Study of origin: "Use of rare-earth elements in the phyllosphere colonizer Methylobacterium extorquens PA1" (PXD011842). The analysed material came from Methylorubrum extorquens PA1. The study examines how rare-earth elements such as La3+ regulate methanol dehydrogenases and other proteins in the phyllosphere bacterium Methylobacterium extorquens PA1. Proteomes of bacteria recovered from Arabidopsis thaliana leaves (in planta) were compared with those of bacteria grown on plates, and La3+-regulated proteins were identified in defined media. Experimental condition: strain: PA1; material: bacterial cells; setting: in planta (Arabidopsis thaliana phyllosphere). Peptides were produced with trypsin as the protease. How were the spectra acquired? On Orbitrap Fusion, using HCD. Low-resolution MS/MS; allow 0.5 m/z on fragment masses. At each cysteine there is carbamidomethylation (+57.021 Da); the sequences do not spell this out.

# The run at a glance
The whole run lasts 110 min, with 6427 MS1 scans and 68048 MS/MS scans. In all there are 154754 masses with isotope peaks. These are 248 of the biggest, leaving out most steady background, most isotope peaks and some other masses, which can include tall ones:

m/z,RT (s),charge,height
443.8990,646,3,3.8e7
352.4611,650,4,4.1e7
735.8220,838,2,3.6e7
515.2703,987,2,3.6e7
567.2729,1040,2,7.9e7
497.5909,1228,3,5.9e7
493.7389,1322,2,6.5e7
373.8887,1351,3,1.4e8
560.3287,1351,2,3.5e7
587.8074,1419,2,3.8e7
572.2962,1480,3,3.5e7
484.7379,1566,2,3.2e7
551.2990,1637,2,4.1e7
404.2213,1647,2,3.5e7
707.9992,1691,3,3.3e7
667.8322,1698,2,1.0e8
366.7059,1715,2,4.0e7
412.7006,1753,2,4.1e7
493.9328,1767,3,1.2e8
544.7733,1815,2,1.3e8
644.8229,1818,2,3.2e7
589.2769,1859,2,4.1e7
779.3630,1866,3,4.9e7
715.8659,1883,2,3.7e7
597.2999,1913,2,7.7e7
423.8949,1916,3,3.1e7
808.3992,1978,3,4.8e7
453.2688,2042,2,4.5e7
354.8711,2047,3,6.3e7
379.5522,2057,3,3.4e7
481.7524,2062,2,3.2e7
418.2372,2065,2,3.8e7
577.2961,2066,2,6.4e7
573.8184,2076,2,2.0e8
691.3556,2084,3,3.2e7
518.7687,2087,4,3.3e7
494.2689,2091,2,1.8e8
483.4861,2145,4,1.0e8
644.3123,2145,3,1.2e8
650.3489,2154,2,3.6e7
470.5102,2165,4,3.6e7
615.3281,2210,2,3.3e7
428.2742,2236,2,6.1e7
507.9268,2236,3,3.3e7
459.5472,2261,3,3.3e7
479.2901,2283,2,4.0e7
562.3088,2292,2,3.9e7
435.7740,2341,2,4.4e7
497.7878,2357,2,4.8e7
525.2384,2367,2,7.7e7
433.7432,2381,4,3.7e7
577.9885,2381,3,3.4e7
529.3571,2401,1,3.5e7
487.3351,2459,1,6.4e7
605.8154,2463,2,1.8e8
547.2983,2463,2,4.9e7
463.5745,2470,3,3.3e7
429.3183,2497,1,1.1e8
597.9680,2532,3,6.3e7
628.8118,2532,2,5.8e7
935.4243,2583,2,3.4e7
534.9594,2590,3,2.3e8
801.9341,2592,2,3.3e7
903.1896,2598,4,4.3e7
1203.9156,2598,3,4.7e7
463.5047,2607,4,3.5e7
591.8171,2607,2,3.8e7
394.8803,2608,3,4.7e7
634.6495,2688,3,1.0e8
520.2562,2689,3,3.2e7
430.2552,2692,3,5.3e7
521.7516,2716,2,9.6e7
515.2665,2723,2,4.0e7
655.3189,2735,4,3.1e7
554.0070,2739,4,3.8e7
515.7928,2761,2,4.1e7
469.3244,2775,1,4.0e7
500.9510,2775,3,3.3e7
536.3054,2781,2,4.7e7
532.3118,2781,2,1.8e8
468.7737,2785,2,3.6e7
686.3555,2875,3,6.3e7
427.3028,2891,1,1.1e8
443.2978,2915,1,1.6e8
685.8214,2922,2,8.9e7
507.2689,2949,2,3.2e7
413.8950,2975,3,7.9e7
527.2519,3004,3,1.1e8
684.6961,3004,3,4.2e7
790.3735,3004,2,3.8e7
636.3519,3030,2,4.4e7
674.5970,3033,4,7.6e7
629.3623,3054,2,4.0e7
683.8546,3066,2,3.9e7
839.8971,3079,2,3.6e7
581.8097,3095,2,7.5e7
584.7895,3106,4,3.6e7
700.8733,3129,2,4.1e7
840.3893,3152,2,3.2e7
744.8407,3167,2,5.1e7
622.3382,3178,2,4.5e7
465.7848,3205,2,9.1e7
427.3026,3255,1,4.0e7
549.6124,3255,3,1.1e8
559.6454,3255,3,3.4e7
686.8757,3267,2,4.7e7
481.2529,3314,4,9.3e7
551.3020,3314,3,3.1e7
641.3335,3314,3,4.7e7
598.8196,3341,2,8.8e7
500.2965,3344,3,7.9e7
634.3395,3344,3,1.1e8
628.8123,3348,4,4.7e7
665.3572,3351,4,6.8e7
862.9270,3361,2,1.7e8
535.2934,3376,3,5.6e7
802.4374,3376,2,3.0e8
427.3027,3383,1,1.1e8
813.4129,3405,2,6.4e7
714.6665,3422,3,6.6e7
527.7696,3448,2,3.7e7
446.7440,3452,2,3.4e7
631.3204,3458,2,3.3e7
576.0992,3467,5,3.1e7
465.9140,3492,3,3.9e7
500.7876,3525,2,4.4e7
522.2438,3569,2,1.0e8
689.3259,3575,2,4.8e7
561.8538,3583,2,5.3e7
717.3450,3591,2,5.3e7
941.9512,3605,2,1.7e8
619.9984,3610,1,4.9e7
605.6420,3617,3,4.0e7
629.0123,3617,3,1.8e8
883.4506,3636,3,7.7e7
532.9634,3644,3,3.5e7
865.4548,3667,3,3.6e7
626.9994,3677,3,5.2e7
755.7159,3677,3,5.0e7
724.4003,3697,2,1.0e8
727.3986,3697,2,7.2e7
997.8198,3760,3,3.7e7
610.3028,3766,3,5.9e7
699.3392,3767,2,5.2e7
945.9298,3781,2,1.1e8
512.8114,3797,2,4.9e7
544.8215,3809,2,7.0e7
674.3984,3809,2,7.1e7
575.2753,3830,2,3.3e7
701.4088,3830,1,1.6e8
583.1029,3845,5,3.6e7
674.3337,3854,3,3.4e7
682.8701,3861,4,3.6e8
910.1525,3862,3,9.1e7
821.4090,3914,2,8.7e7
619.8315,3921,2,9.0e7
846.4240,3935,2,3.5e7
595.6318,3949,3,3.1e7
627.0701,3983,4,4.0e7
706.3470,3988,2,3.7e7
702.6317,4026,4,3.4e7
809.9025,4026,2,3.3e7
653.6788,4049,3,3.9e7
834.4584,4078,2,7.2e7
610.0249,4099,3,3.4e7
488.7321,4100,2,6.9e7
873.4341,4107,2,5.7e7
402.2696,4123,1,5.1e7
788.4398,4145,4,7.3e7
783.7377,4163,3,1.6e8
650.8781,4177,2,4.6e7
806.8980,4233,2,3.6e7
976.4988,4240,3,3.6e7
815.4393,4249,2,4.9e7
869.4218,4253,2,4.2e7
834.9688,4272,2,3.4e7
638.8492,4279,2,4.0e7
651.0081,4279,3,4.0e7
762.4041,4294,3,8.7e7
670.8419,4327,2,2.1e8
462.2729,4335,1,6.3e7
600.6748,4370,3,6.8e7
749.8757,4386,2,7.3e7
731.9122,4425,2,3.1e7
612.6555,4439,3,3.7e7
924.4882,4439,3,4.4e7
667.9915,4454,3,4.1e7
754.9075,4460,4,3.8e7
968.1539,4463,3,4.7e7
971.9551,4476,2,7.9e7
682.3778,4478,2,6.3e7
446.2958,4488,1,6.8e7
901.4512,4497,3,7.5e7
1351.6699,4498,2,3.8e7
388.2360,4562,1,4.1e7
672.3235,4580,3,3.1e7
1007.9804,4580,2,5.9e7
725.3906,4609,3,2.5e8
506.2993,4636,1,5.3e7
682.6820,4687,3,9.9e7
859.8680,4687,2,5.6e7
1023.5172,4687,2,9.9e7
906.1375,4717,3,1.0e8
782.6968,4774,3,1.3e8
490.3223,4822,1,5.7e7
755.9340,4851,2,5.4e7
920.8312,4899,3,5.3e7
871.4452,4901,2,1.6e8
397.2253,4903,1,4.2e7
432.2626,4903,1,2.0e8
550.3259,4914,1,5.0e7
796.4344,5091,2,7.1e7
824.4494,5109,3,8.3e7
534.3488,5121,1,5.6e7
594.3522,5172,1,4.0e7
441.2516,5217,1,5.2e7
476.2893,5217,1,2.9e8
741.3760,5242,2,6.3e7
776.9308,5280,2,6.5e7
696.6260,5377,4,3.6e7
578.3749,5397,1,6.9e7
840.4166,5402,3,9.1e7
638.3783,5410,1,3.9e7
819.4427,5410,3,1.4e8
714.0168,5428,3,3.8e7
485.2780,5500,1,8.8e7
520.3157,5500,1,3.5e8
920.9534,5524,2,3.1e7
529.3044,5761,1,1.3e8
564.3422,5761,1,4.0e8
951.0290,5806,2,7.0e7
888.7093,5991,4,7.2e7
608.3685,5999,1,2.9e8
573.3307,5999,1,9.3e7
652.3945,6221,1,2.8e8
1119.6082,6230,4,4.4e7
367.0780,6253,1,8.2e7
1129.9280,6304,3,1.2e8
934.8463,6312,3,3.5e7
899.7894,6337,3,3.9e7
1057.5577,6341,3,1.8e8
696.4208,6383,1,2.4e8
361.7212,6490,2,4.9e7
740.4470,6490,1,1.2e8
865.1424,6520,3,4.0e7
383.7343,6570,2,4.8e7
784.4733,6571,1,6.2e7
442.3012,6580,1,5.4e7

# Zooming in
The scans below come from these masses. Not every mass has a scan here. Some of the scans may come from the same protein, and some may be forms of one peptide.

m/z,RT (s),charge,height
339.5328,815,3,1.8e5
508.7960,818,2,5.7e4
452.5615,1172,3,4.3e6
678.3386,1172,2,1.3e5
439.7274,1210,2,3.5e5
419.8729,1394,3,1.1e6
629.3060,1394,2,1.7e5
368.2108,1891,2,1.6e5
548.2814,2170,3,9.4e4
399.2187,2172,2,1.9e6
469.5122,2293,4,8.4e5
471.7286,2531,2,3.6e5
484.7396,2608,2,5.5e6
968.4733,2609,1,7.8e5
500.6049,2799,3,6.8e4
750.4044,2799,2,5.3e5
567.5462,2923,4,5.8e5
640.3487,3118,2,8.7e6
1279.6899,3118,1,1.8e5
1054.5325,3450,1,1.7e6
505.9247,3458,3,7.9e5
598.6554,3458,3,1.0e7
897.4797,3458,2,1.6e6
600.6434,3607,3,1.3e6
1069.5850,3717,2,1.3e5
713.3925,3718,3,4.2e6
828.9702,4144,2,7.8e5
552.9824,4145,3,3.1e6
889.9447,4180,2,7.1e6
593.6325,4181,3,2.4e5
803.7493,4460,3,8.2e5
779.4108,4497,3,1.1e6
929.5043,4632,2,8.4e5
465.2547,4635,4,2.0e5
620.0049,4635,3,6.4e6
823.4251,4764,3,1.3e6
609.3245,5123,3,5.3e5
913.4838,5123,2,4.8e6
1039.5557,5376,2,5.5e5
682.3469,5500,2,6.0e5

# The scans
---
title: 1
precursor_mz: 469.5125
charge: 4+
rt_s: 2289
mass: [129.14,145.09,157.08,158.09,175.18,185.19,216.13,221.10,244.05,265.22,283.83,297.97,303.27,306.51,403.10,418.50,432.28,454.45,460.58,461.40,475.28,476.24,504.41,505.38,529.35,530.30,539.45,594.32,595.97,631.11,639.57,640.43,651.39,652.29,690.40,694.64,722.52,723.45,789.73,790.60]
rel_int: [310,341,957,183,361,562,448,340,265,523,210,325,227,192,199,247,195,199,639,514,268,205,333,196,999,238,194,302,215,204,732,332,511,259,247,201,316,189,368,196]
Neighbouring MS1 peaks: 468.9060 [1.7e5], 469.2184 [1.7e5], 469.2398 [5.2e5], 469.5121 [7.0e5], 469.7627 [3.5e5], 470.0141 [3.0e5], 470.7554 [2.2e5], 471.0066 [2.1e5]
Rank 1: unidentified

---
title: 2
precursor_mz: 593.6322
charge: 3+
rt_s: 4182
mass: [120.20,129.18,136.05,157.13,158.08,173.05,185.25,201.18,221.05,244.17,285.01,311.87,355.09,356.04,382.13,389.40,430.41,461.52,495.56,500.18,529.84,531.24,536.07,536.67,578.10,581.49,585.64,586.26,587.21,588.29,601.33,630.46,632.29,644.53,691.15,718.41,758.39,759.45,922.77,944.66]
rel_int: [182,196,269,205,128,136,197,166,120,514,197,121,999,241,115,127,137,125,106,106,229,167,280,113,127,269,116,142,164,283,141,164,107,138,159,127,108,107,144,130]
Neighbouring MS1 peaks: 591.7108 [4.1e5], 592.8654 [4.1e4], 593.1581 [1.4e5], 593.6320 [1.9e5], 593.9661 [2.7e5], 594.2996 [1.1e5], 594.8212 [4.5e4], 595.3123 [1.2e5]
Rank 1: ALSDLNAATYESLADPK
Confidence: fairly confident
Source protein: Iron ABC transporter substrate-binding protein (BK022_05470, A0A1S1PBS0, Methylorubrum extorquens)
Labelled peaks: [(244.17, "y2"), (136.05, "imm Y"), (157.13, "a2"), (185.25, "b2"), (129.18, "y1-H2O"), (630.46, "y6"), (430.41, "y4"), (500.18, "b5")]

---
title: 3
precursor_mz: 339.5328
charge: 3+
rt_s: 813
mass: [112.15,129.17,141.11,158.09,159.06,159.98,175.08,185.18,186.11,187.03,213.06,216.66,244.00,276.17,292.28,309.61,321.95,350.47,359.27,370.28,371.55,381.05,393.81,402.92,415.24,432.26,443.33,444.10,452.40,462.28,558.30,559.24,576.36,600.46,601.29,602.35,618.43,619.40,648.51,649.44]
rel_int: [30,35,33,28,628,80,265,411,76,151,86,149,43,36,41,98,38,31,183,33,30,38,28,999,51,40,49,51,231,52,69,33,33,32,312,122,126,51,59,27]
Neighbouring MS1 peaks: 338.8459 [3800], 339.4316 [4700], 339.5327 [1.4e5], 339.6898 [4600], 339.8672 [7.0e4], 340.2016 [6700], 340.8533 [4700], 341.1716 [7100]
Rank 1: LVSVGETRR
Confidence: confident
Source protein: Tetratricopeptide TPR_4 (Mchl_4149, B7L121, Methylorubrum extorquens)
Labelled peaks: [(402.92, "y7 2+"), (185.18, "a2"), (175.08, "y1"), (452.40, "y8 2+"), (359.27, "y6 2+"), (216.66, "y3 2+"), (618.43, "y5"), (309.61, "y5 2+"), (213.06, "b2"), (415.24, "y3-NH3"), (619.40, "y5 isotope"), (432.26, "y3"), (158.09, "y1-NH3")]

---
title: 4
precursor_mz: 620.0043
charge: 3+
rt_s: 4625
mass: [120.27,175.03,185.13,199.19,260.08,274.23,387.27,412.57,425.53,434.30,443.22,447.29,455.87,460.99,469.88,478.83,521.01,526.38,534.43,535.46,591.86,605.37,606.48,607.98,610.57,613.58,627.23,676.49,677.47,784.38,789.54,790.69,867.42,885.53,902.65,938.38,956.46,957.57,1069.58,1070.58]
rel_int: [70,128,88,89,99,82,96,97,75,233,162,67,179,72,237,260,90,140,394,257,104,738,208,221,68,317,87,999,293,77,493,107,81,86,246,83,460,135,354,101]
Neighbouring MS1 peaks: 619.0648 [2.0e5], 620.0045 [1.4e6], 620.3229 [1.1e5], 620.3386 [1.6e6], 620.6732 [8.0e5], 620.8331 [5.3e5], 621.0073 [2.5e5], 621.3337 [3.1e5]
Rank 1: SGQHPYNTALIAAFLVR
Confidence: confident
Source protein: Iron ABC transporter substrate-binding protein (BK022_05470, A0A1S1PBS0, Methylorubrum extorquens)
Labelled peaks: [(676.49, "y6"), (605.37, "y5"), (789.54, "y7"), (956.46, "b9"), (534.43, "y4"), (1069.58, "b10"), (677.47, "y6 isotope"), (478.83, "b9 2+"), (902.65, "y8"), (469.88, "b9-H2O 2+"), (434.30, "b8-H2O 2+"), (606.48, "y5 isotope"), (443.22, "b8 2+"), (526.38, "b10-H2O 2+"), (957.57, "b9 isotope"), (175.03, "y1"), (790.69, "y7 isotope"), (591.86, "b11 2+"), (1070.58, "b10 isotope"), (387.27, "y3"), (627.23, "b12 2+"), (885.53, "b8"), (274.23, "y2"), (867.42, "b8-H2O"), (784.38, "b7"), (120.27, "imm F")]

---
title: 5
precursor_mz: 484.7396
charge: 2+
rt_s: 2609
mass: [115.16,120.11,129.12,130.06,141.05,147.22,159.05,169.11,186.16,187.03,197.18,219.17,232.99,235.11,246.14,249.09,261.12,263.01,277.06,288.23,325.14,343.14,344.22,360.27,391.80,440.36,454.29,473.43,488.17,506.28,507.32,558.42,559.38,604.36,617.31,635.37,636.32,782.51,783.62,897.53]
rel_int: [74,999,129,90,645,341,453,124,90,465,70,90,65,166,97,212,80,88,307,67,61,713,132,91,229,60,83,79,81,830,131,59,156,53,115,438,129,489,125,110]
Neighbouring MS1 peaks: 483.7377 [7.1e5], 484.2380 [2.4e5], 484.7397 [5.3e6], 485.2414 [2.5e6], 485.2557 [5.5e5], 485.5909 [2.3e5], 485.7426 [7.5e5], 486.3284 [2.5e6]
Rank 1: ADFEYPVK
Confidence: confident
Source protein: Iron ABC transporter substrate-binding protein (BK022_05470, A0A1S1PBS0, Methylorubrum extorquens)
Labelled peaks: [(120.11, "imm F"), (506.28, "y4"), (343.14, "y3"), (782.51, "y6"), (187.03, "b2"), (159.05, "a2"), (635.37, "y5"), (147.22, "y1"), (391.80, "y6 2+"), (507.32, "y4 isotope"), (129.12, "y1-H2O"), (636.32, "y5 isotope"), (783.62, "y6 isotope"), (169.11, "b2-H2O"), (617.31, "y5-H2O"), (897.53, "y7"), (246.14, "y2"), (325.14, "y3-H2O"), (440.36, "y7-H2O 2+")]

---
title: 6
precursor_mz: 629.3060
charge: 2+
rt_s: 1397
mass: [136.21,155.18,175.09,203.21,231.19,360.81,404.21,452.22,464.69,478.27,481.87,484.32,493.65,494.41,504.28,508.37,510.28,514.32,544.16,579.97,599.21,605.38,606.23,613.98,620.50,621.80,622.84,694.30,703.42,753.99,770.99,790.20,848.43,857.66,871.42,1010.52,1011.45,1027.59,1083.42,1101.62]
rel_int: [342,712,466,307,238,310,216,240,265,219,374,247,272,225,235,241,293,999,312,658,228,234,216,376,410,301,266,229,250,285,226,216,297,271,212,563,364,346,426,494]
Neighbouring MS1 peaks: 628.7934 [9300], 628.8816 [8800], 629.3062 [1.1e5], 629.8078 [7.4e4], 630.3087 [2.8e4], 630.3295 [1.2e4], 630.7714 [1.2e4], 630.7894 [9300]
Rank 1: VMYGSPEYRR
Confidence: confident
Source protein: Tetratricopeptide TPR_4 (Mchl_4149, B7L121, Methylorubrum extorquens)
Labelled peaks: [(514.32, "y8 2+"), (579.97, "y9 2+"), (175.09, "y1"), (1083.42, "b9"), (620.50, "parent-H2O 2+"), (1027.59, "y8"), (136.21, "imm Y"), (360.81, "y5 2+"), (203.21, "a2"), (510.28, "a5"), (703.42, "y5-NH3"), (231.19, "b2"), (605.38, "y4-H2O"), (404.21, "y6 2+")]

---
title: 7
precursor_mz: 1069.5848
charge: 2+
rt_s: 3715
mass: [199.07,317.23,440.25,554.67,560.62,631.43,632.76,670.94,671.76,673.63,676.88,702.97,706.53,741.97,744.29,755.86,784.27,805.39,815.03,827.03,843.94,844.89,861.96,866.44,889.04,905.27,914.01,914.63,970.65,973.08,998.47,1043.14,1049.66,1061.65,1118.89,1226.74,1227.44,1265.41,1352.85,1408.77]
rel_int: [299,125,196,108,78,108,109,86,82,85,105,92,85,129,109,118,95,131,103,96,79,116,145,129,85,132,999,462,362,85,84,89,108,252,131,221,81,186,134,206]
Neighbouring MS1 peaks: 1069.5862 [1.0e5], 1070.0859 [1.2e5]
Rank 1: VVLPTFEGGGTHVNVSGAVVAK
Confidence: fairly confident
Source protein: Iron ABC transporter substrate-binding protein (BK022_05470, A0A1S1PBS0, Methylorubrum extorquens)
Labelled peaks: [(914.01, "y19 2+"), (970.65, "y20 2+"), (199.07, "b2"), (1408.77, "b14"), (861.96, "b18 2+"), (1352.85, "y15"), (317.23, "y3"), (631.43, "y7"), (676.88, "y15 2+"), (815.03, "y17 2+")]

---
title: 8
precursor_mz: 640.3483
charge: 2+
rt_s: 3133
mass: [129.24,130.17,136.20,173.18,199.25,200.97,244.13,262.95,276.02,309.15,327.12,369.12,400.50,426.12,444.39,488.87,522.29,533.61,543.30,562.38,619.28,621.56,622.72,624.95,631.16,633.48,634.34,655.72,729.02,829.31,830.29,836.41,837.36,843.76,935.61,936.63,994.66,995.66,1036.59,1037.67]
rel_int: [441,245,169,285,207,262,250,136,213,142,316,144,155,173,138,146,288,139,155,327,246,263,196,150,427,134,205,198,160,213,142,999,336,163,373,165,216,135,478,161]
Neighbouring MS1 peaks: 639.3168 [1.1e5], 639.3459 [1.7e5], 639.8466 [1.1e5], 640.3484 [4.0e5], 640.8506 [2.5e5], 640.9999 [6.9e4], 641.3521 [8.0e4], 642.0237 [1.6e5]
Rank 1: SGVTVNTVFVEK
Confidence: confident
Source protein: Iron ABC transporter substrate-binding protein (BK022_05470, A0A1S1PBS0, Methylorubrum extorquens)
Labelled peaks: [(836.41, "y7"), (1036.59, "y9"), (129.24, "y1-H2O"), (631.16, "parent-H2O 2+"), (935.61, "y8"), (837.36, "y7 isotope"), (327.12, "b4-H2O"), (522.29, "y4"), (244.13, "b3"), (276.02, "y2"), (936.63, "y8 isotope"), (1037.67, "y9 isotope"), (444.39, "b5")]

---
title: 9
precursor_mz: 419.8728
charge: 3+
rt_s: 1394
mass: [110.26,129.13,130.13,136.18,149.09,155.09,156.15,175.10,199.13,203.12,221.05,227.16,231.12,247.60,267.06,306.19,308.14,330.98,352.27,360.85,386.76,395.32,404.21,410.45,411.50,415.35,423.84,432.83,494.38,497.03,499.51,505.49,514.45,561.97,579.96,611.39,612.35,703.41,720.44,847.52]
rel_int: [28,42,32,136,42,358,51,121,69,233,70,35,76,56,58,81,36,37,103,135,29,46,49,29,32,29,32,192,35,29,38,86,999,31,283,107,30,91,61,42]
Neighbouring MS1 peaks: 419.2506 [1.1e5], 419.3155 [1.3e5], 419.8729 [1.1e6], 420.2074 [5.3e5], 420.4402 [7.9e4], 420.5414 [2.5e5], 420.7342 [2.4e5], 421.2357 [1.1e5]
Same neutral mass as scan 6, at another charge and at about the same time. The peaks in common include scan 6's b2, y1, y5 2+, y6 2+, y8 2+ and y9 2+.
Rank 1: VMYGSPEYRR
Confidence: confident
Source protein: Tetratricopeptide TPR_4 (Mchl_4149, B7L121, Methylorubrum extorquens)
Labelled peaks: [(514.45, "y8 2+"), (579.96, "y9 2+"), (203.12, "a2"), (432.83, "y7 2+"), (136.18, "imm Y"), (360.85, "y5 2+"), (175.10, "y1"), (703.41, "y5-NH3"), (505.49, "y8-H2O 2+"), (231.12, "b2"), (720.44, "y5"), (247.60, "y3 2+"), (404.21, "y6 2+"), (494.38, "y3")]

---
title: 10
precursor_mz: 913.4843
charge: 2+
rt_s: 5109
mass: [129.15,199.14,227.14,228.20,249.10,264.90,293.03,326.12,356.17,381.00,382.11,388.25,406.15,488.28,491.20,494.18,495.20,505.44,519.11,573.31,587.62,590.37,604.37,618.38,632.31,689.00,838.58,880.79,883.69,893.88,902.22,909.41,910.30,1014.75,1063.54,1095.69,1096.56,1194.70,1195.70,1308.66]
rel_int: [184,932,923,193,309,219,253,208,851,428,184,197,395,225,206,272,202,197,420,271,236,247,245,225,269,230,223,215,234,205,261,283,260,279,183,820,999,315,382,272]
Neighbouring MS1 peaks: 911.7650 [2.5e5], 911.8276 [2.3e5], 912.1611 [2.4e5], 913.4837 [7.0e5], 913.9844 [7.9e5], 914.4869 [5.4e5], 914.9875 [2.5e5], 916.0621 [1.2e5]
Rank 1: LLEYLVSDEAQALYAK
Confidence: confident
Source protein: Iron ABC transporter substrate-binding protein (BK022_05470, A0A1S1PBS0, Methylorubrum extorquens)
Labelled peaks: [(199.14, "a2"), (227.14, "b2"), (356.17, "b3"), (1095.69, "y10"), (381.00, "y3"), (519.11, "b4"), (1194.70, "y11"), (494.18, "y4"), (632.31, "b5"), (604.37, "a5"), (491.20, "a4"), (129.15, "y1-H2O")]

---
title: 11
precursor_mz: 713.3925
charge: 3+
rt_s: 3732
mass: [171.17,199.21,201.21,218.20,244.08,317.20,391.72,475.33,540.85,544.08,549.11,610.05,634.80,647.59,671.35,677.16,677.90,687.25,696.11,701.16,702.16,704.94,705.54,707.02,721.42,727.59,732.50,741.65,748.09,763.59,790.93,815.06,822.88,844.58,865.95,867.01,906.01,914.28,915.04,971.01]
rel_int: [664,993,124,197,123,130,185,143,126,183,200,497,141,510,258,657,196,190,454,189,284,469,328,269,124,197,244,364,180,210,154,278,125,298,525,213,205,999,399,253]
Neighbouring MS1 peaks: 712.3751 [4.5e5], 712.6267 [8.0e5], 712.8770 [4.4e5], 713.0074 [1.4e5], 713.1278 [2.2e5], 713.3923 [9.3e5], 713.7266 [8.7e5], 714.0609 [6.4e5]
The same neutral mass as scan 7, in a different charge state and at about the same time. The peaks in common include that scan's b2, y3, y15 2+, y17 2+, y19 2+ and y20 2+.
Rank 1: VVLPTFEGGGTHVNVSGAVVAK
Confidence: confident
Source protein: Iron ABC transporter substrate-binding protein (BK022_05470, A0A1S1PBS0, Methylorubrum extorquens)
Labelled peaks: [(914.28, "y19 2+"), (199.21, "b2"), (171.17, "a2"), (677.16, "y15 2+"), (647.59, "y20 3+ or b13 2+"), (610.05, "y19 3+"), (704.94, "b14 2+"), (696.11, "b14-H2O 2+"), (741.65, "y16 2+"), (844.58, "y9"), (815.06, "y17 2+"), (971.01, "y20 2+"), (732.50, "y16-H2O 2+"), (218.20, "y2"), (317.20, "y3"), (540.85, "y11 2+"), (201.21, "y2-NH3")]

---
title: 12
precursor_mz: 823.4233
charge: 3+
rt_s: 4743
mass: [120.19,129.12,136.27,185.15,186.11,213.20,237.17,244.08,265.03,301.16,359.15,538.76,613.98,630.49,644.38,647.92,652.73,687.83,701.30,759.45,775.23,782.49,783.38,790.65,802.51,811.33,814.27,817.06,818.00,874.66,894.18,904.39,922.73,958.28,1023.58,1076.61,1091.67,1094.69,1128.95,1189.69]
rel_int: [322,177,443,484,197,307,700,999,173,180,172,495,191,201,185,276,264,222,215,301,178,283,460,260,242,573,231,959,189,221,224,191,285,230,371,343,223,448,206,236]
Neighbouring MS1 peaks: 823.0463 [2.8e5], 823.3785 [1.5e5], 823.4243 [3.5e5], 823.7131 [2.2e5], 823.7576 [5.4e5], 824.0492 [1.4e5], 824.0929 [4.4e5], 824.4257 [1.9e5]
Compared with scan 2, this peptide measures about 689.37 Da heavier. Recurring here: that scan's y2 and y6. Moved by the same mass: that scan's b2 to 874.66 (b8 here), b5 to 1189.69 (b11 here).
Rank 1: VLYADKALSDLNAATYESLADPK
Confidence: confident
Source protein: Iron ABC transporter substrate-binding protein (BK022_05470, A0A1S1PBS0, Methylorubrum extorquens)
Labelled peaks: [(244.08, "y2"), (538.76, "b10 2+"), (185.15, "a2"), (1094.69, "y10"), (136.27, "imm Y"), (1023.58, "y9"), (1076.61, "b10"), (213.20, "b2"), (759.45, "y7"), (652.73, "b12 2+"), (790.65, "y22 3+"), (1189.69, "b11"), (687.83, "b13 2+ or y13-H2O 2+"), (874.66, "b8"), (1128.95, "y21 2+"), (630.49, "y6"), (904.39, "y8-H2O"), (129.12, "y1-H2O"), (359.15, "y3")]

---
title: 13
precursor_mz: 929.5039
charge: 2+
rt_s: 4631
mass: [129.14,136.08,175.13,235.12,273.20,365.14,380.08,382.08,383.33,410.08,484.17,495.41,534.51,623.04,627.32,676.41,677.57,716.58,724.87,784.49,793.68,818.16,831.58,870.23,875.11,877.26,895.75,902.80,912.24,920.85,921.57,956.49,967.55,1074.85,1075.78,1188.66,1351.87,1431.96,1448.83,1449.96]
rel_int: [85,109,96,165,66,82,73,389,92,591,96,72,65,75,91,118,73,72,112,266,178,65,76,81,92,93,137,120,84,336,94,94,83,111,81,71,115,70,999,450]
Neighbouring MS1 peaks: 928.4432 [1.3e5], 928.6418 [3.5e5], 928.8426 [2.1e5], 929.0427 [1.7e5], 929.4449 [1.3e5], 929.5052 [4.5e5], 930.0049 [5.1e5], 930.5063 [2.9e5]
The same neutral mass as scan 4, at another charge and at about the same time. The peaks in common include scan 4's b7, b9, b12 2+, y1, y4, y6 and y8.
Rank 1: SGQHPYNTALIAAFLVR
Confidence: confident
Source protein: Iron ABC transporter substrate-binding protein (BK022_05470, A0A1S1PBS0, Methylorubrum extorquens)
Labelled peaks: [(1448.83, "y13"), (410.08, "b4"), (1449.96, "y13 isotope"), (920.85, "parent-H2O 2+"), (784.49, "b7"), (793.68, "y14 2+"), (902.80, "y8"), (676.41, "y6"), (1351.87, "y12"), (724.87, "y13 2+"), (1074.85, "y10"), (136.08, "imm Y"), (175.13, "y1"), (956.49, "b9"), (877.26, "y16-H2O 2+"), (627.32, "b12 2+"), (1075.78, "y10 isotope"), (1188.66, "y11"), (1431.96, "y13-NH3"), (273.20, "b3"), (534.51, "y4")]

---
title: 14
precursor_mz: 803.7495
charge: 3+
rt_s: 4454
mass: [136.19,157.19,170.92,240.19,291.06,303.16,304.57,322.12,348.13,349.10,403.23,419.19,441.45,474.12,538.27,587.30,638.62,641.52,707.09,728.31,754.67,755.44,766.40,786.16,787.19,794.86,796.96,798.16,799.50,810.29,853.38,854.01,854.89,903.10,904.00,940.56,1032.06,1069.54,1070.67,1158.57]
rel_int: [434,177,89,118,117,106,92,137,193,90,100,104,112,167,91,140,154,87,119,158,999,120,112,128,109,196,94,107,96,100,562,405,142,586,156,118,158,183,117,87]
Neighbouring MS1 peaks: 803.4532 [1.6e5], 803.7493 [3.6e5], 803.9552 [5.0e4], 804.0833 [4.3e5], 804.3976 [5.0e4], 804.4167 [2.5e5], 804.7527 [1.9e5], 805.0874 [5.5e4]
Rank 1: ALYASVVPTPELIDLQEEHER
Confidence: fairly confident
Source protein: RNA 2',3'-cyclic phosphodiesterase (TK0001_1482, A0A2N9AL57, Methylorubrum extorquens)
Labelled peaks: [(754.67, "y12 2+"), (903.10, "y15 2+"), (853.38, "y14 2+"), (136.19, "imm Y"), (348.13, "b3"), (157.19, "a2 or y1-H2O"), (587.30, "b6-H2O"), (940.56, "y7"), (441.45, "y3"), (798.16, "parent-H2O 3+"), (419.19, "b4"), (641.52, "y10 2+")]

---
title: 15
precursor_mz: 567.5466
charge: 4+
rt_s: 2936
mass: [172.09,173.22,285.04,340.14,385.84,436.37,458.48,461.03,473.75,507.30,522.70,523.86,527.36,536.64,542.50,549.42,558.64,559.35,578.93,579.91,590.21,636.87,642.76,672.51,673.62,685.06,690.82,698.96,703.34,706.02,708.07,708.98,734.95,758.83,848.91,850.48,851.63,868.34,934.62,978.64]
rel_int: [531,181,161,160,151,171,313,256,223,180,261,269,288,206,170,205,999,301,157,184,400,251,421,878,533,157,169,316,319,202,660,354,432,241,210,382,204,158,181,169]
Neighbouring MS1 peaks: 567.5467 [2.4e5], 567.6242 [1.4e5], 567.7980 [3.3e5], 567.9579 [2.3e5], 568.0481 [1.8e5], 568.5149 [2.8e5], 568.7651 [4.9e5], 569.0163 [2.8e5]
Rank 1: SGPAGSDDIALVLHTSGTTSRPK
Confidence: fairly confident
Source protein: AMP-binding protein (KEC54_12170, A0AAX3WL43, Methylorubrum extorquens)
Labelled peaks: [(708.07, "b22 3+"), (642.76, "y12 2+"), (698.96, "y13 2+"), (848.91, "y16 2+"), (934.62, "y9 or b20 2+"), (436.37, "b10 2+"), (542.50, "b12 2+")]

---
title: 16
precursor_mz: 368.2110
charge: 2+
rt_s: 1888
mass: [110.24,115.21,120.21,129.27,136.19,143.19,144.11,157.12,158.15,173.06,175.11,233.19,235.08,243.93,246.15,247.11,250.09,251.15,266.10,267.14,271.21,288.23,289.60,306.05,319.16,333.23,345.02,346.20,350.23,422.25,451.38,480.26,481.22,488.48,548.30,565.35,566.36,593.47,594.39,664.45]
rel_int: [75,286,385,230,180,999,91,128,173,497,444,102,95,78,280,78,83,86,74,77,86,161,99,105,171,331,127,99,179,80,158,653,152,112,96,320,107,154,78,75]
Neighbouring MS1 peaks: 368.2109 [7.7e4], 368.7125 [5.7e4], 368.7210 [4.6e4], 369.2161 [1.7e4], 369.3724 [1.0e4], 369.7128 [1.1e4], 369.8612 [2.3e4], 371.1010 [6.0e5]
Rank 1: AALFSAR
Confidence: confident
Source protein: RNA 2',3'-cyclic phosphodiesterase (TK0001_1482, A0A2N9AL57, Methylorubrum extorquens)
Labelled peaks: [(143.19, "b2"), (480.26, "y4"), (175.11, "y1"), (120.21, "imm F"), (333.23, "y3"), (246.15, "y2"), (158.15, "y1-NH3"), (593.47, "y5"), (481.22, "y4 isotope"), (157.12, "y1-H2O"), (594.39, "y5 isotope"), (664.45, "y6")]

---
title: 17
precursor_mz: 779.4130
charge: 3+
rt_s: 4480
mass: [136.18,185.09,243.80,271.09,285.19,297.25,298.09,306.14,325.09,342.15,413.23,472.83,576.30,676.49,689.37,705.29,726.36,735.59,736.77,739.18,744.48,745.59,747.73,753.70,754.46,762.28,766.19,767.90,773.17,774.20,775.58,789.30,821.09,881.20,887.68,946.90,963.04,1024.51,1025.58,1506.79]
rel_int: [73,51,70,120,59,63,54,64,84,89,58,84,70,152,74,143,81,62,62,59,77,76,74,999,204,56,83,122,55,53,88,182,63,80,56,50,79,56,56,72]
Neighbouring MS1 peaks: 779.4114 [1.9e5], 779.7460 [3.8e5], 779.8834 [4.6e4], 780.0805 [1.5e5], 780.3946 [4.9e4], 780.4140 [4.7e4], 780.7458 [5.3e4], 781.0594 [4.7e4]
Rank 1: AAQAAYALAPGPTEHLMGLALNR
Confidence: confident
Source protein: Short-chain dehydrogenase (BK022_08685, A0A1S1P5N9, Methylorubrum extorquens)
Labelled peaks: [(753.70, "y14 2+"), (789.30, "y15 2+"), (676.49, "y12 2+"), (705.29, "y13 2+"), (271.09, "b3"), (342.15, "b4"), (325.09, "b4-NH3"), (726.36, "y21-H2O 3+ or y21-NH3 3+"), (881.20, "y17 2+"), (744.48, "y14-H2O 2+"), (689.37, "y20 3+"), (576.30, "b6"), (413.23, "b5"), (887.68, "y8")]

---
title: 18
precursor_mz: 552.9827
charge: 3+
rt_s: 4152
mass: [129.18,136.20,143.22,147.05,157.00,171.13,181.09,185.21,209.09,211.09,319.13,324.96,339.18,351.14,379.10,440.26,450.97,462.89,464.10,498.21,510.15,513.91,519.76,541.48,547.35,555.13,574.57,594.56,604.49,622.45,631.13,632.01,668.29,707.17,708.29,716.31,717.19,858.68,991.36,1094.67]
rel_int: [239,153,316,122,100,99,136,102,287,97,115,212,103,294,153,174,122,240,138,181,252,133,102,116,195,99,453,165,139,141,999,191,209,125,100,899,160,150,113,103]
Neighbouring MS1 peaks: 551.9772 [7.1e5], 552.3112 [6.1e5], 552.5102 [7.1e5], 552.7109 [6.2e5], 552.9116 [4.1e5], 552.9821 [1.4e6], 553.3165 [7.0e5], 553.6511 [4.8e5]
Rank 1: EPGLIRPLLDAYTAK
Confidence: confident
Source protein: Iron ABC transporter substrate-binding protein (BK022_05470, A0A1S1PBS0, Methylorubrum extorquens)
Labelled peaks: [(631.13, "y11 2+"), (716.31, "y13 2+"), (574.57, "y10 2+"), (209.09, "b2-H2O"), (510.15, "b5 or y14 3+"), (129.18, "y1-H2O"), (668.29, "y6"), (547.35, "parent-H2O 3+"), (136.20, "imm Y"), (379.10, "b4-H2O"), (147.05, "y1"), (319.13, "y3"), (991.36, "y9")]

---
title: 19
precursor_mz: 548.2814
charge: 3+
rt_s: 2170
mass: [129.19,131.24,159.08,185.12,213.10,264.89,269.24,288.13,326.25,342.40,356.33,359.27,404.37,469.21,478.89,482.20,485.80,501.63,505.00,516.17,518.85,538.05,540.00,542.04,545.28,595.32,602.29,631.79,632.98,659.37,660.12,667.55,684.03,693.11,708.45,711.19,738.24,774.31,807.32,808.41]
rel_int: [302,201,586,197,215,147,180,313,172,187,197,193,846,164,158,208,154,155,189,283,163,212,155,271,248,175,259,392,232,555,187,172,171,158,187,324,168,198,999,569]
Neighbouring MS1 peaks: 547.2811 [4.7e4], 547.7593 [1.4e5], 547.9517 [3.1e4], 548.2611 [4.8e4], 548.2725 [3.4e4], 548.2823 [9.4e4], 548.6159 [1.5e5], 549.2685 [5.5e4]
Rank 1: APVREGTASDGGWLAR
Confidence: confident
Source protein: Short-chain dehydrogenase (BK022_08685, A0A1S1P5N9, Methylorubrum extorquens)
Labelled peaks: [(159.08, "imm W"), (659.37, "y6"), (711.19, "b7"), (602.29, "y5"), (545.28, "y4"), (774.31, "y7"), (356.33, "b7 2+"), (359.27, "y3")]

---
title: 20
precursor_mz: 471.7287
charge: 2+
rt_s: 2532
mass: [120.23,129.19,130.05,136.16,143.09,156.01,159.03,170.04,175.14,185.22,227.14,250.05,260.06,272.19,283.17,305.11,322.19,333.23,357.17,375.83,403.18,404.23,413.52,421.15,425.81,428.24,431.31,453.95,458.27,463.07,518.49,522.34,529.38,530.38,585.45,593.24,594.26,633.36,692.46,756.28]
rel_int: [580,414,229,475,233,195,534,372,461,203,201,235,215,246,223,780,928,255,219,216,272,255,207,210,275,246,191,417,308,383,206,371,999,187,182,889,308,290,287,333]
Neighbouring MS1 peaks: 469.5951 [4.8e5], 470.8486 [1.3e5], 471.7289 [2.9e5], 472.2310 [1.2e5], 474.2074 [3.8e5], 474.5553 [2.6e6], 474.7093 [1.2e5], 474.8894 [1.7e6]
Rank 1: WYALSM[+15.9949]R
Confidence: confident
Source protein: Iron ABC transporter substrate-binding protein (BK022_05470, A0A1S1PBS0, Methylorubrum extorquens)
Labelled peaks: [(322.19, "y2 or a2"), (593.24, "y5"), (136.16, "imm Y"), (175.14, "y1"), (463.07, "parent-H2O 2+"), (522.34, "y4"), (756.28, "y6"), (594.26, "y5 isotope"), (403.18, "b3-H2O"), (421.15, "b3")]

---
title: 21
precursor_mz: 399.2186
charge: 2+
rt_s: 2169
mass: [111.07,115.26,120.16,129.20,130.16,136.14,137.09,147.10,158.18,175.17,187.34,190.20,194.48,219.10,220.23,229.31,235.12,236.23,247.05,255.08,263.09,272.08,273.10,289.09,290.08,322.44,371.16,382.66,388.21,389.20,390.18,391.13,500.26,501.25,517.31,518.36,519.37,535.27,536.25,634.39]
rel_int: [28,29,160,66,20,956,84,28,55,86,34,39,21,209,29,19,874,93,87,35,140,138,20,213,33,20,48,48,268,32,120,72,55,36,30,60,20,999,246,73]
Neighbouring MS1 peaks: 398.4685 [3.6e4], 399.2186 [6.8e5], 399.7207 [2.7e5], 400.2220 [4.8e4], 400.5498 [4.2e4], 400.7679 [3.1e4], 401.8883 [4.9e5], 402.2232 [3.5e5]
Rank 1: YVFVGGR
Confidence: confident
Source protein: Tetratricopeptide TPR_4 (Mchl_4149, B7L121, Methylorubrum extorquens)
Labelled peaks: [(535.27, "y5"), (235.12, "a2"), (388.21, "y4"), (536.25, "y5 isotope"), (289.09, "y3"), (120.16, "imm F"), (263.09, "b2"), (272.08, "y3-NH3"), (390.18, "parent-H2O 2+"), (175.17, "y1"), (634.39, "y6"), (371.16, "y4-NH3"), (389.20, "y4 isotope"), (517.31, "y5-H2O")]

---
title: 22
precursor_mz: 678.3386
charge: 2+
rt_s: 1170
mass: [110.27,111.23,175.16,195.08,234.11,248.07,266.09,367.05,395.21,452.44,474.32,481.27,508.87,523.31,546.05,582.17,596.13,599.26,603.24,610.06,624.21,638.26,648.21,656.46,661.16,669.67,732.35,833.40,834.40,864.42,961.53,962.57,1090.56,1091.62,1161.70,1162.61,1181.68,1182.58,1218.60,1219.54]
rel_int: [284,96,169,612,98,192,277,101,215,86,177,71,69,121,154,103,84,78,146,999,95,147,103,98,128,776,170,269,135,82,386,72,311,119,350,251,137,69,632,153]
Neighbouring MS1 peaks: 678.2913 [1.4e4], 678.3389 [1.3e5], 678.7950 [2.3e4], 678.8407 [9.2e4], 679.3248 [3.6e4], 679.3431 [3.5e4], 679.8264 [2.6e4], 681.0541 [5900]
Rank 1: HGAEKTEEWLR
Confidence: confident
Source protein: Iron ABC transporter substrate-binding protein (BK022_05470, A0A1S1PBS0, Methylorubrum extorquens)
Labelled peaks: [(610.06, "y10 2+"), (669.67, "parent-H2O 2+"), (1218.60, "y10"), (195.08, "b2"), (961.53, "y7"), (1161.70, "y9"), (1090.56, "y8"), (266.09, "b3"), (833.40, "y6"), (1162.61, "y9 isotope"), (395.21, "b4"), (248.07, "b3-H2O"), (474.32, "y3"), (732.35, "y5"), (175.16, "y1"), (546.05, "y8 2+"), (1219.54, "y10 isotope"), (603.24, "y4"), (1181.68, "b10"), (834.40, "y6 isotope"), (523.31, "b5"), (1091.62, "y8 isotope"), (367.05, "y5 2+ or a4"), (624.21, "b6"), (864.42, "b8-H2O"), (962.57, "y7 isotope"), (481.27, "y7 2+"), (1182.58, "b10 isotope")]

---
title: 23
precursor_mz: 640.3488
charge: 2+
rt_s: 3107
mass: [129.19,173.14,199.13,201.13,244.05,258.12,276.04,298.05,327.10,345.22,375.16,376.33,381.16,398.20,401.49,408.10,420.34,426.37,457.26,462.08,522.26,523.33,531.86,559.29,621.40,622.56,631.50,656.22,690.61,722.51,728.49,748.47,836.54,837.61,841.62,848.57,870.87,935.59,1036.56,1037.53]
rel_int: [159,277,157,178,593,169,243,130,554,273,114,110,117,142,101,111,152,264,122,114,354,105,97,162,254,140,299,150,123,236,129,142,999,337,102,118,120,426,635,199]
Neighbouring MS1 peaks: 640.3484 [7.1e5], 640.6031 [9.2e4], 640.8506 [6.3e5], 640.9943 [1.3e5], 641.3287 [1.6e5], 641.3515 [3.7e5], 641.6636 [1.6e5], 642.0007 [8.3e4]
The same precursor as scan 8 and at about the same time. Recurring here: that scan's b3, y2, y4, y7, y8 and y9.
Rank 1: SGVTVNTVFVEK
Confidence: confident
Source protein: Iron ABC transporter substrate-binding protein (BK022_05470, A0A1S1PBS0, Methylorubrum extorquens)
Labelled peaks: [(836.54, "y7"), (1036.56, "y9"), (244.05, "b3"), (327.10, "b4-H2O"), (935.59, "y8"), (522.26, "y4"), (837.61, "y7 isotope"), (631.50, "parent-H2O 2+"), (345.22, "b4"), (426.37, "b5-H2O"), (621.40, "y5"), (276.04, "y2"), (722.51, "y6"), (1037.53, "y9 isotope"), (258.12, "y2-H2O"), (129.19, "y1-H2O"), (375.16, "y3"), (523.33, "y4 isotope")]

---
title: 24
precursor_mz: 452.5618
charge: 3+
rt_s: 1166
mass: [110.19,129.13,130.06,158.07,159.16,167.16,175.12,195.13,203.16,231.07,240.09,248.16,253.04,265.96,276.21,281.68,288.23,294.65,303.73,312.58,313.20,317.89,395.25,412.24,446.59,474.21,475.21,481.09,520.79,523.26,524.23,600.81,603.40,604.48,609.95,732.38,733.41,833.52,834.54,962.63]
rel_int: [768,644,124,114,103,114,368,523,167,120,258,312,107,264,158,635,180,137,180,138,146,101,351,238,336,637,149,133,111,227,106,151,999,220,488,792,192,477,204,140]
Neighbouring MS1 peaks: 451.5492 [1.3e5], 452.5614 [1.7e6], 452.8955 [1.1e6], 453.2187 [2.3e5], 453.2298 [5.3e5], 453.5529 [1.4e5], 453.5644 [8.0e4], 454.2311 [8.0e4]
Same neutral mass as scan 22, at another charge and at about the same time. Shared peaks include that scan's b5, y1, y3, y4, y5, y6, y7 2+ and y10 2+.
Rank 1: HGAEKTEEWLR
Confidence: confident
Source protein: Iron ABC transporter substrate-binding protein (BK022_05470, A0A1S1PBS0, Methylorubrum extorquens)
Labelled peaks: [(603.40, "y4"), (732.38, "y5"), (110.19, "imm H"), (474.21, "y3"), (195.13, "b2"), (609.95, "y10 2+"), (833.52, "y6"), (175.12, "y1"), (395.25, "b4"), (446.59, "parent-H2O 3+"), (248.16, "b3-H2O"), (523.26, "b5"), (604.48, "y4 isotope"), (834.54, "y6 isotope"), (733.41, "y5 isotope"), (303.73, "b6-H2O 2+"), (288.23, "y2"), (600.81, "y10-H2O 2+"), (475.21, "y3 isotope"), (312.58, "b6 2+"), (481.09, "y7 2+"), (158.07, "y1-NH3"), (167.16, "a2"), (524.23, "b5 isotope"), (159.16, "imm W")]

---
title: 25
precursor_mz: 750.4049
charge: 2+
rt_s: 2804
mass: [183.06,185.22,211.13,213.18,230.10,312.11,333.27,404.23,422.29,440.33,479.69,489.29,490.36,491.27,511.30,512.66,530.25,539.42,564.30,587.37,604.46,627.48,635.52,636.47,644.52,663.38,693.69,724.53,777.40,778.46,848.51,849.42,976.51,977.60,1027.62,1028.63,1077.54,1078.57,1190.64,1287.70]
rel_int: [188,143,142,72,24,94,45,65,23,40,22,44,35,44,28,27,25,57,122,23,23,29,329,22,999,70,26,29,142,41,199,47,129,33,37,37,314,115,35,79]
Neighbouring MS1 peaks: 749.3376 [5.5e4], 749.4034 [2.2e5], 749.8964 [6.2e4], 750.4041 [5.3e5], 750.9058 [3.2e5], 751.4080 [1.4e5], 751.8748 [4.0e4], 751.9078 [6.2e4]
Rank 1: IVPLTQANVCASAR
Confidence: confident
Source protein: AMP-binding protein (KEC54_12170, A0AAX3WL43, Methylorubrum extorquens)
Labelled peaks: [(644.52, "y12 2+"), (635.52, "b6-NH3 or y12-H2O 2+"), (1077.54, "y10"), (848.51, "y8"), (185.22, "a2"), (777.40, "y7"), (976.51, "y9"), (564.30, "y5"), (1287.70, "y12"), (213.18, "b2"), (663.38, "y6"), (404.23, "y4"), (539.42, "y10 2+"), (849.42, "y8 isotope"), (333.27, "y3"), (778.46, "y7 isotope"), (1190.64, "y11"), (977.60, "y9 isotope"), (530.25, "y10-H2O 2+")]

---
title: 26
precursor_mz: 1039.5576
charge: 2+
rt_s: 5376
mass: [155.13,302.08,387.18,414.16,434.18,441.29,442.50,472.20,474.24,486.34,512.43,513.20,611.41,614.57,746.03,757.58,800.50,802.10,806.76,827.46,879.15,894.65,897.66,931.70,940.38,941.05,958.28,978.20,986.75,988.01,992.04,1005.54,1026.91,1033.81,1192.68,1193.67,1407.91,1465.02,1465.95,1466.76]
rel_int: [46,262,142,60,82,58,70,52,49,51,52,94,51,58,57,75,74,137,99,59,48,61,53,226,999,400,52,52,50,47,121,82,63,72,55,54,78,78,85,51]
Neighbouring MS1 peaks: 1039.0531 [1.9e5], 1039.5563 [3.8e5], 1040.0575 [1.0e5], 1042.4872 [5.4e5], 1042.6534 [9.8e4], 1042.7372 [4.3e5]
Rank 1: no confident match

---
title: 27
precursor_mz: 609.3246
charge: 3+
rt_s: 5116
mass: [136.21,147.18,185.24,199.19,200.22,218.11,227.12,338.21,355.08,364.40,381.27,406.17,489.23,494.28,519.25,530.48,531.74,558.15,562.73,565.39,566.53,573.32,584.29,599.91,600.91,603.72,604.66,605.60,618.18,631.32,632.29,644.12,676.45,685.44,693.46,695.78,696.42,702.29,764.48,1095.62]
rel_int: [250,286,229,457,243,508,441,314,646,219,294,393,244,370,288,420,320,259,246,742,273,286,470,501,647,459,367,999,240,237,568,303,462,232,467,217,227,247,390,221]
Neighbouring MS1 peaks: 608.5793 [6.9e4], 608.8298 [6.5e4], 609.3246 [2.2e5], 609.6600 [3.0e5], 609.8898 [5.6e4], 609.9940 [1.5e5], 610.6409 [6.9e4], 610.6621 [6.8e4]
Same neutral mass as scan 10, at another charge and at about the same time. Shared peaks include that scan's b2, b4, b5, y3, y4 and y10.
Rank 1: LLEYLVSDEAQALYAK
Confidence: confident
Source protein: Iron ABC transporter substrate-binding protein (BK022_05470, A0A1S1PBS0, Methylorubrum extorquens)
Labelled peaks: [(565.39, "y5"), (632.29, "b5"), (218.11, "y2"), (693.46, "y6"), (603.72, "parent-H2O 3+"), (199.19, "a2"), (227.12, "b2"), (764.48, "y7"), (494.28, "y4"), (531.74, "b9 2+"), (338.21, "b3-H2O"), (381.27, "y3"), (519.25, "b4"), (147.18, "y1"), (566.53, "y5 isotope"), (136.21, "imm Y"), (631.32, "b11 2+"), (1095.62, "y10")]

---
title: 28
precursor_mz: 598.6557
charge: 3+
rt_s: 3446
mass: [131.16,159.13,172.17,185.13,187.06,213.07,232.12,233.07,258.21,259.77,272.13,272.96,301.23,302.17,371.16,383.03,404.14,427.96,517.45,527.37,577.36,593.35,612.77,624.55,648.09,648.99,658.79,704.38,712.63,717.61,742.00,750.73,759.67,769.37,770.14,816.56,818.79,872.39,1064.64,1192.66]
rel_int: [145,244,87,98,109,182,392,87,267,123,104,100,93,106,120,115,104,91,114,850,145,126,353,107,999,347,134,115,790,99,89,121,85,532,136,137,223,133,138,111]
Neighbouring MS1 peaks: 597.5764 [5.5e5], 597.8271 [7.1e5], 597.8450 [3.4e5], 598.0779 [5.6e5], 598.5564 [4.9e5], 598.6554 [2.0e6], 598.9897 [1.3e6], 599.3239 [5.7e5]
Rank 1: SAVLEAAVPAPLRDGDGR
Confidence: confident
Source protein: Iron ABC transporter substrate-binding protein (BK022_05470, A0A1S1PBS0, Methylorubrum extorquens)
Labelled peaks: [(648.09, "y13 2+"), (527.37, "y10 2+"), (712.63, "y14 2+"), (769.37, "y15 2+"), (232.12, "y2"), (612.77, "y12 2+"), (258.21, "b3"), (159.13, "b2"), (818.79, "y16 2+"), (131.16, "a2"), (371.16, "b4"), (404.14, "y4")]

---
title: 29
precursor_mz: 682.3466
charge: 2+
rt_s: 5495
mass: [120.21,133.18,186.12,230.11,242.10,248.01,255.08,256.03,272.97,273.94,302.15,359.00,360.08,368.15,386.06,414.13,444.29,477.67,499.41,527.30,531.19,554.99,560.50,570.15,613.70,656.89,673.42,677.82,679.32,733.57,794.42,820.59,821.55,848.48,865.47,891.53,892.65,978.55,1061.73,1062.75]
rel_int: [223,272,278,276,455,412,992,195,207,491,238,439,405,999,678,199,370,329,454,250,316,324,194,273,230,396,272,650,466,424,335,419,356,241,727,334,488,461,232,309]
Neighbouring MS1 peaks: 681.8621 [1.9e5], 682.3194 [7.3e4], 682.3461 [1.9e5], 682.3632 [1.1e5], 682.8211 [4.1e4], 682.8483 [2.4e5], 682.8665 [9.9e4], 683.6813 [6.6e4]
Rank 1: [+43.0058]-AASLLADKVGFDN
Confidence: fairly confident
Source protein: Iron ABC transporter substrate-binding protein (BK022_05470, A0A1S1PBS0, Methylorubrum extorquens)
Labelled peaks: [(368.15, "b4-H2O"), (255.08, "b3-H2O"), (865.47, "y8"), (386.06, "b4"), (679.32, "y6"), (978.55, "y9"), (499.41, "b5"), (248.01, "y2"), (794.42, "y7"), (186.12, "b2"), (230.11, "y2-H2O"), (570.15, "b6"), (133.18, "y1"), (673.42, "parent-H2O 2+"), (848.48, "y8-NH3"), (120.21, "imm F"), (272.97, "b3")]

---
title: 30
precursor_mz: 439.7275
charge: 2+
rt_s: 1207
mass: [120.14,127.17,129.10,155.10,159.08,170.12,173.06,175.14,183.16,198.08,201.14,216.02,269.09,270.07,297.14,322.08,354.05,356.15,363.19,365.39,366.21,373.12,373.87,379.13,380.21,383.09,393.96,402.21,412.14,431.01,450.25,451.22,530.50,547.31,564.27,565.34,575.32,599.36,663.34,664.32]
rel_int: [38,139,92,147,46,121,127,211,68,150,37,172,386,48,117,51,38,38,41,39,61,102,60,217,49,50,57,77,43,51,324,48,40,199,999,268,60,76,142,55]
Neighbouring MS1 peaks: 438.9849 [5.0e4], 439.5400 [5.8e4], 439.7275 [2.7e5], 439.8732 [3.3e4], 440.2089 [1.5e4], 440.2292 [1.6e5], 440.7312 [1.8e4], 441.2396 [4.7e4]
Rank 1: GGTVNAGFR
Confidence: confident
Source protein: Tetratricopeptide TPR_4 (Mchl_4149, B7L121, Methylorubrum extorquens)
Labelled peaks: [(564.27, "y5"), (450.25, "y4"), (565.34, "y5 isotope"), (379.13, "y3"), (175.14, "y1"), (547.31, "y5-NH3"), (216.02, "b3"), (198.08, "b3-H2O"), (663.34, "y6"), (297.14, "b4-H2O"), (664.32, "y6 isotope"), (322.08, "y2"), (380.21, "y3 isotope"), (451.22, "y4 isotope"), (412.14, "b5-NH3"), (120.14, "imm F")]

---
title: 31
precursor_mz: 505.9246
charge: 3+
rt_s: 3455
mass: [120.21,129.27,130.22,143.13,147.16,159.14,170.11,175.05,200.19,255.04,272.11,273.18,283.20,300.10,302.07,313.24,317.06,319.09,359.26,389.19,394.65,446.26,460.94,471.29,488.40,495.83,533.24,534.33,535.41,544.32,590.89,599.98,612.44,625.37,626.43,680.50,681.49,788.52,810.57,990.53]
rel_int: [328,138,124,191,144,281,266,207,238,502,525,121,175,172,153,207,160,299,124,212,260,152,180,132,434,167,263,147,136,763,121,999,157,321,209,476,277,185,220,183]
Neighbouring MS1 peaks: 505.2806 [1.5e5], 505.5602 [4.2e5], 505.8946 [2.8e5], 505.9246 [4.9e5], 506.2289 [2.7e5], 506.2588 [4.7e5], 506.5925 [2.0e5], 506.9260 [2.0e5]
Rank 1: WIEPSDYHVTLR
Confidence: confident
Source protein: RNA 2',3'-cyclic phosphodiesterase (TK0001_1482, A0A2N9AL57, Methylorubrum extorquens)
Labelled peaks: [(599.98, "y10-H2O 2+"), (544.32, "y9 2+"), (272.11, "a2"), (488.40, "y4"), (625.37, "y5"), (159.14, "imm W"), (394.65, "y6 2+"), (389.19, "y3"), (175.05, "y1"), (313.24, "y5 2+"), (788.52, "y6"), (990.53, "y8"), (300.10, "b2"), (495.83, "y8 2+"), (302.07, "y7 3+"), (446.26, "b7 2+"), (471.29, "y4-NH3")]

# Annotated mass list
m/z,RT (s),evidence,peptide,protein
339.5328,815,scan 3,LVSVGETRR,Tetratricopeptide TPR_4 (B7L121)
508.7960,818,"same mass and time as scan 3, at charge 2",LVSVGETRR,Tetratricopeptide TPR_4 (B7L121)
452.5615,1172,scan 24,HGAEKTEEWLR,Iron ABC transporter substrate-binding protein (A0A1S1PBS0)
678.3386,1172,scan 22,HGAEKTEEWLR,Iron ABC transporter substrate-binding protein (A0A1S1PBS0)
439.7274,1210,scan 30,GGTVNAGFR,Tetratricopeptide TPR_4 (B7L121)
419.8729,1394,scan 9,VMYGSPEYRR,Tetratricopeptide TPR_4 (B7L121)
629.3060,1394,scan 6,VMYGSPEYRR,Tetratricopeptide TPR_4 (B7L121)
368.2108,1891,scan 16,AALFSAR,"RNA 2',3'-cyclic phosphodiesterase (A0A2N9AL57)"
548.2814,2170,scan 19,APVREGTASDGGWLAR,Short-chain dehydrogenase (A0A1S1P5N9)
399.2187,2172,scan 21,YVFVGGR,Tetratricopeptide TPR_4 (B7L121)
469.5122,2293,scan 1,unlabelled,-
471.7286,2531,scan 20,WYALSM[+15.9949]R,Iron ABC transporter substrate-binding protein (A0A1S1PBS0)
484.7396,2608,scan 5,ADFEYPVK,Iron ABC transporter substrate-binding protein (A0A1S1PBS0)
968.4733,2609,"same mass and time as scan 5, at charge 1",ADFEYPVK,Iron ABC transporter substrate-binding protein (A0A1S1PBS0)
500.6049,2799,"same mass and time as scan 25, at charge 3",IVPLTQANVCASAR,AMP-binding protein (A0AAX3WL43)
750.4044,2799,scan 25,IVPLTQANVCASAR,AMP-binding protein (A0AAX3WL43)
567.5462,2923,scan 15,SGPAGSDDIALVLHTSGTTSRPK,AMP-binding protein (A0AAX3WL43)
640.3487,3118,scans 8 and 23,SGVTVNTVFVEK,Iron ABC transporter substrate-binding protein (A0A1S1PBS0)
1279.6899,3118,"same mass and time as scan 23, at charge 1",SGVTVNTVFVEK,Iron ABC transporter substrate-binding protein (A0A1S1PBS0)
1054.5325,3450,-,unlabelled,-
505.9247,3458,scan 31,WIEPSDYHVTLR,"RNA 2',3'-cyclic phosphodiesterase (A0A2N9AL57)"
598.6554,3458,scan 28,SAVLEAAVPAPLRDGDGR,Iron ABC transporter substrate-binding protein (A0A1S1PBS0)
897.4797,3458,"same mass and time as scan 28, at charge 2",SAVLEAAVPAPLRDGDGR,Iron ABC transporter substrate-binding protein (A0A1S1PBS0)
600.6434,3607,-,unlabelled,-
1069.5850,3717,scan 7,VVLPTFEGGGTHVNVSGAVVAK,Iron ABC transporter substrate-binding protein (A0A1S1PBS0)
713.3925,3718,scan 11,VVLPTFEGGGTHVNVSGAVVAK,Iron ABC transporter substrate-binding protein (A0A1S1PBS0)
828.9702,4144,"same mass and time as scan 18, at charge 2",EPGLIRPLLDAYTAK,Iron ABC transporter substrate-binding protein (A0A1S1PBS0)
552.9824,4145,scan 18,EPGLIRPLLDAYTAK,Iron ABC transporter substrate-binding protein (A0A1S1PBS0)
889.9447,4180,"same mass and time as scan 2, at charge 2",ALSDLNAATYESLADPK,Iron ABC transporter substrate-binding protein (A0A1S1PBS0)
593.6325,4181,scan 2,ALSDLNAATYESLADPK,Iron ABC transporter substrate-binding protein (A0A1S1PBS0)
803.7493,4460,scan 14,ALYASVVPTPELIDLQEEHER,"RNA 2',3'-cyclic phosphodiesterase (A0A2N9AL57)"
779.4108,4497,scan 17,AAQAAYALAPGPTEHLMGLALNR,Short-chain dehydrogenase (A0A1S1P5N9)
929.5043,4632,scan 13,SGQHPYNTALIAAFLVR,Iron ABC transporter substrate-binding protein (A0A1S1PBS0)
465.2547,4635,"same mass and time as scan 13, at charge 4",SGQHPYNTALIAAFLVR,Iron ABC transporter substrate-binding protein (A0A1S1PBS0)
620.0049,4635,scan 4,SGQHPYNTALIAAFLVR,Iron ABC transporter substrate-binding protein (A0A1S1PBS0)
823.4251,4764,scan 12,VLYADKALSDLNAATYESLADPK,Iron ABC transporter substrate-binding protein (A0A1S1PBS0)
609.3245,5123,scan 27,LLEYLVSDEAQALYAK,Iron ABC transporter substrate-binding protein (A0A1S1PBS0)
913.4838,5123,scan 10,LLEYLVSDEAQALYAK,Iron ABC transporter substrate-binding protein (A0A1S1PBS0)
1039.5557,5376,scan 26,unlabelled,-
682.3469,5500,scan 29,[+43.0058]-AASLLADKVGFDN,Iron ABC transporter substrate-binding protein (A0A1S1PBS0)

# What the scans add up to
- Scans 2, 4, 5, 7, 8, 10, 11, 12, 13, 18, 20, 22, 23, 24, 27, 28 and 29: 12 peptides of Iron ABC transporter substrate-binding protein (BK022_05470, A0A1S1PBS0, Methylorubrum extorquens). These scans cover residues 35-61, 101-125, 128-150, 159-186, 243-264, 275-298 and 329-341 of its 341 residues.
- Scans 3, 6, 9, 21 and 30: 4 peptides of Tetratricopeptide TPR_4 (Mchl_4149, B7L121, Methylorubrum extorquens). These scans cover residues 166-172, 215-223, 232-241 and 253-261 of its 372 residues.
- Scans 14, 16 and 31: 3 peptides of RNA 2',3'-cyclic phosphodiesterase (TK0001_1482, A0A2N9AL57, Methylorubrum extorquens). These scans cover residues 30-41, 84-104 and 156-162 of its 188 residues.
- Scans 15 and 25: 2 peptides of AMP-binding protein (KEC54_12170, A0AAX3WL43, Methylorubrum extorquens). These scans cover residues 170-206 of its 526 residues.
- Scans 17 and 19: 2 peptides of Short-chain dehydrogenase (BK022_08685, A0A1S1P5N9, Methylorubrum extorquens). These scans cover residues 240-262 and 279-294 of its 330 residues.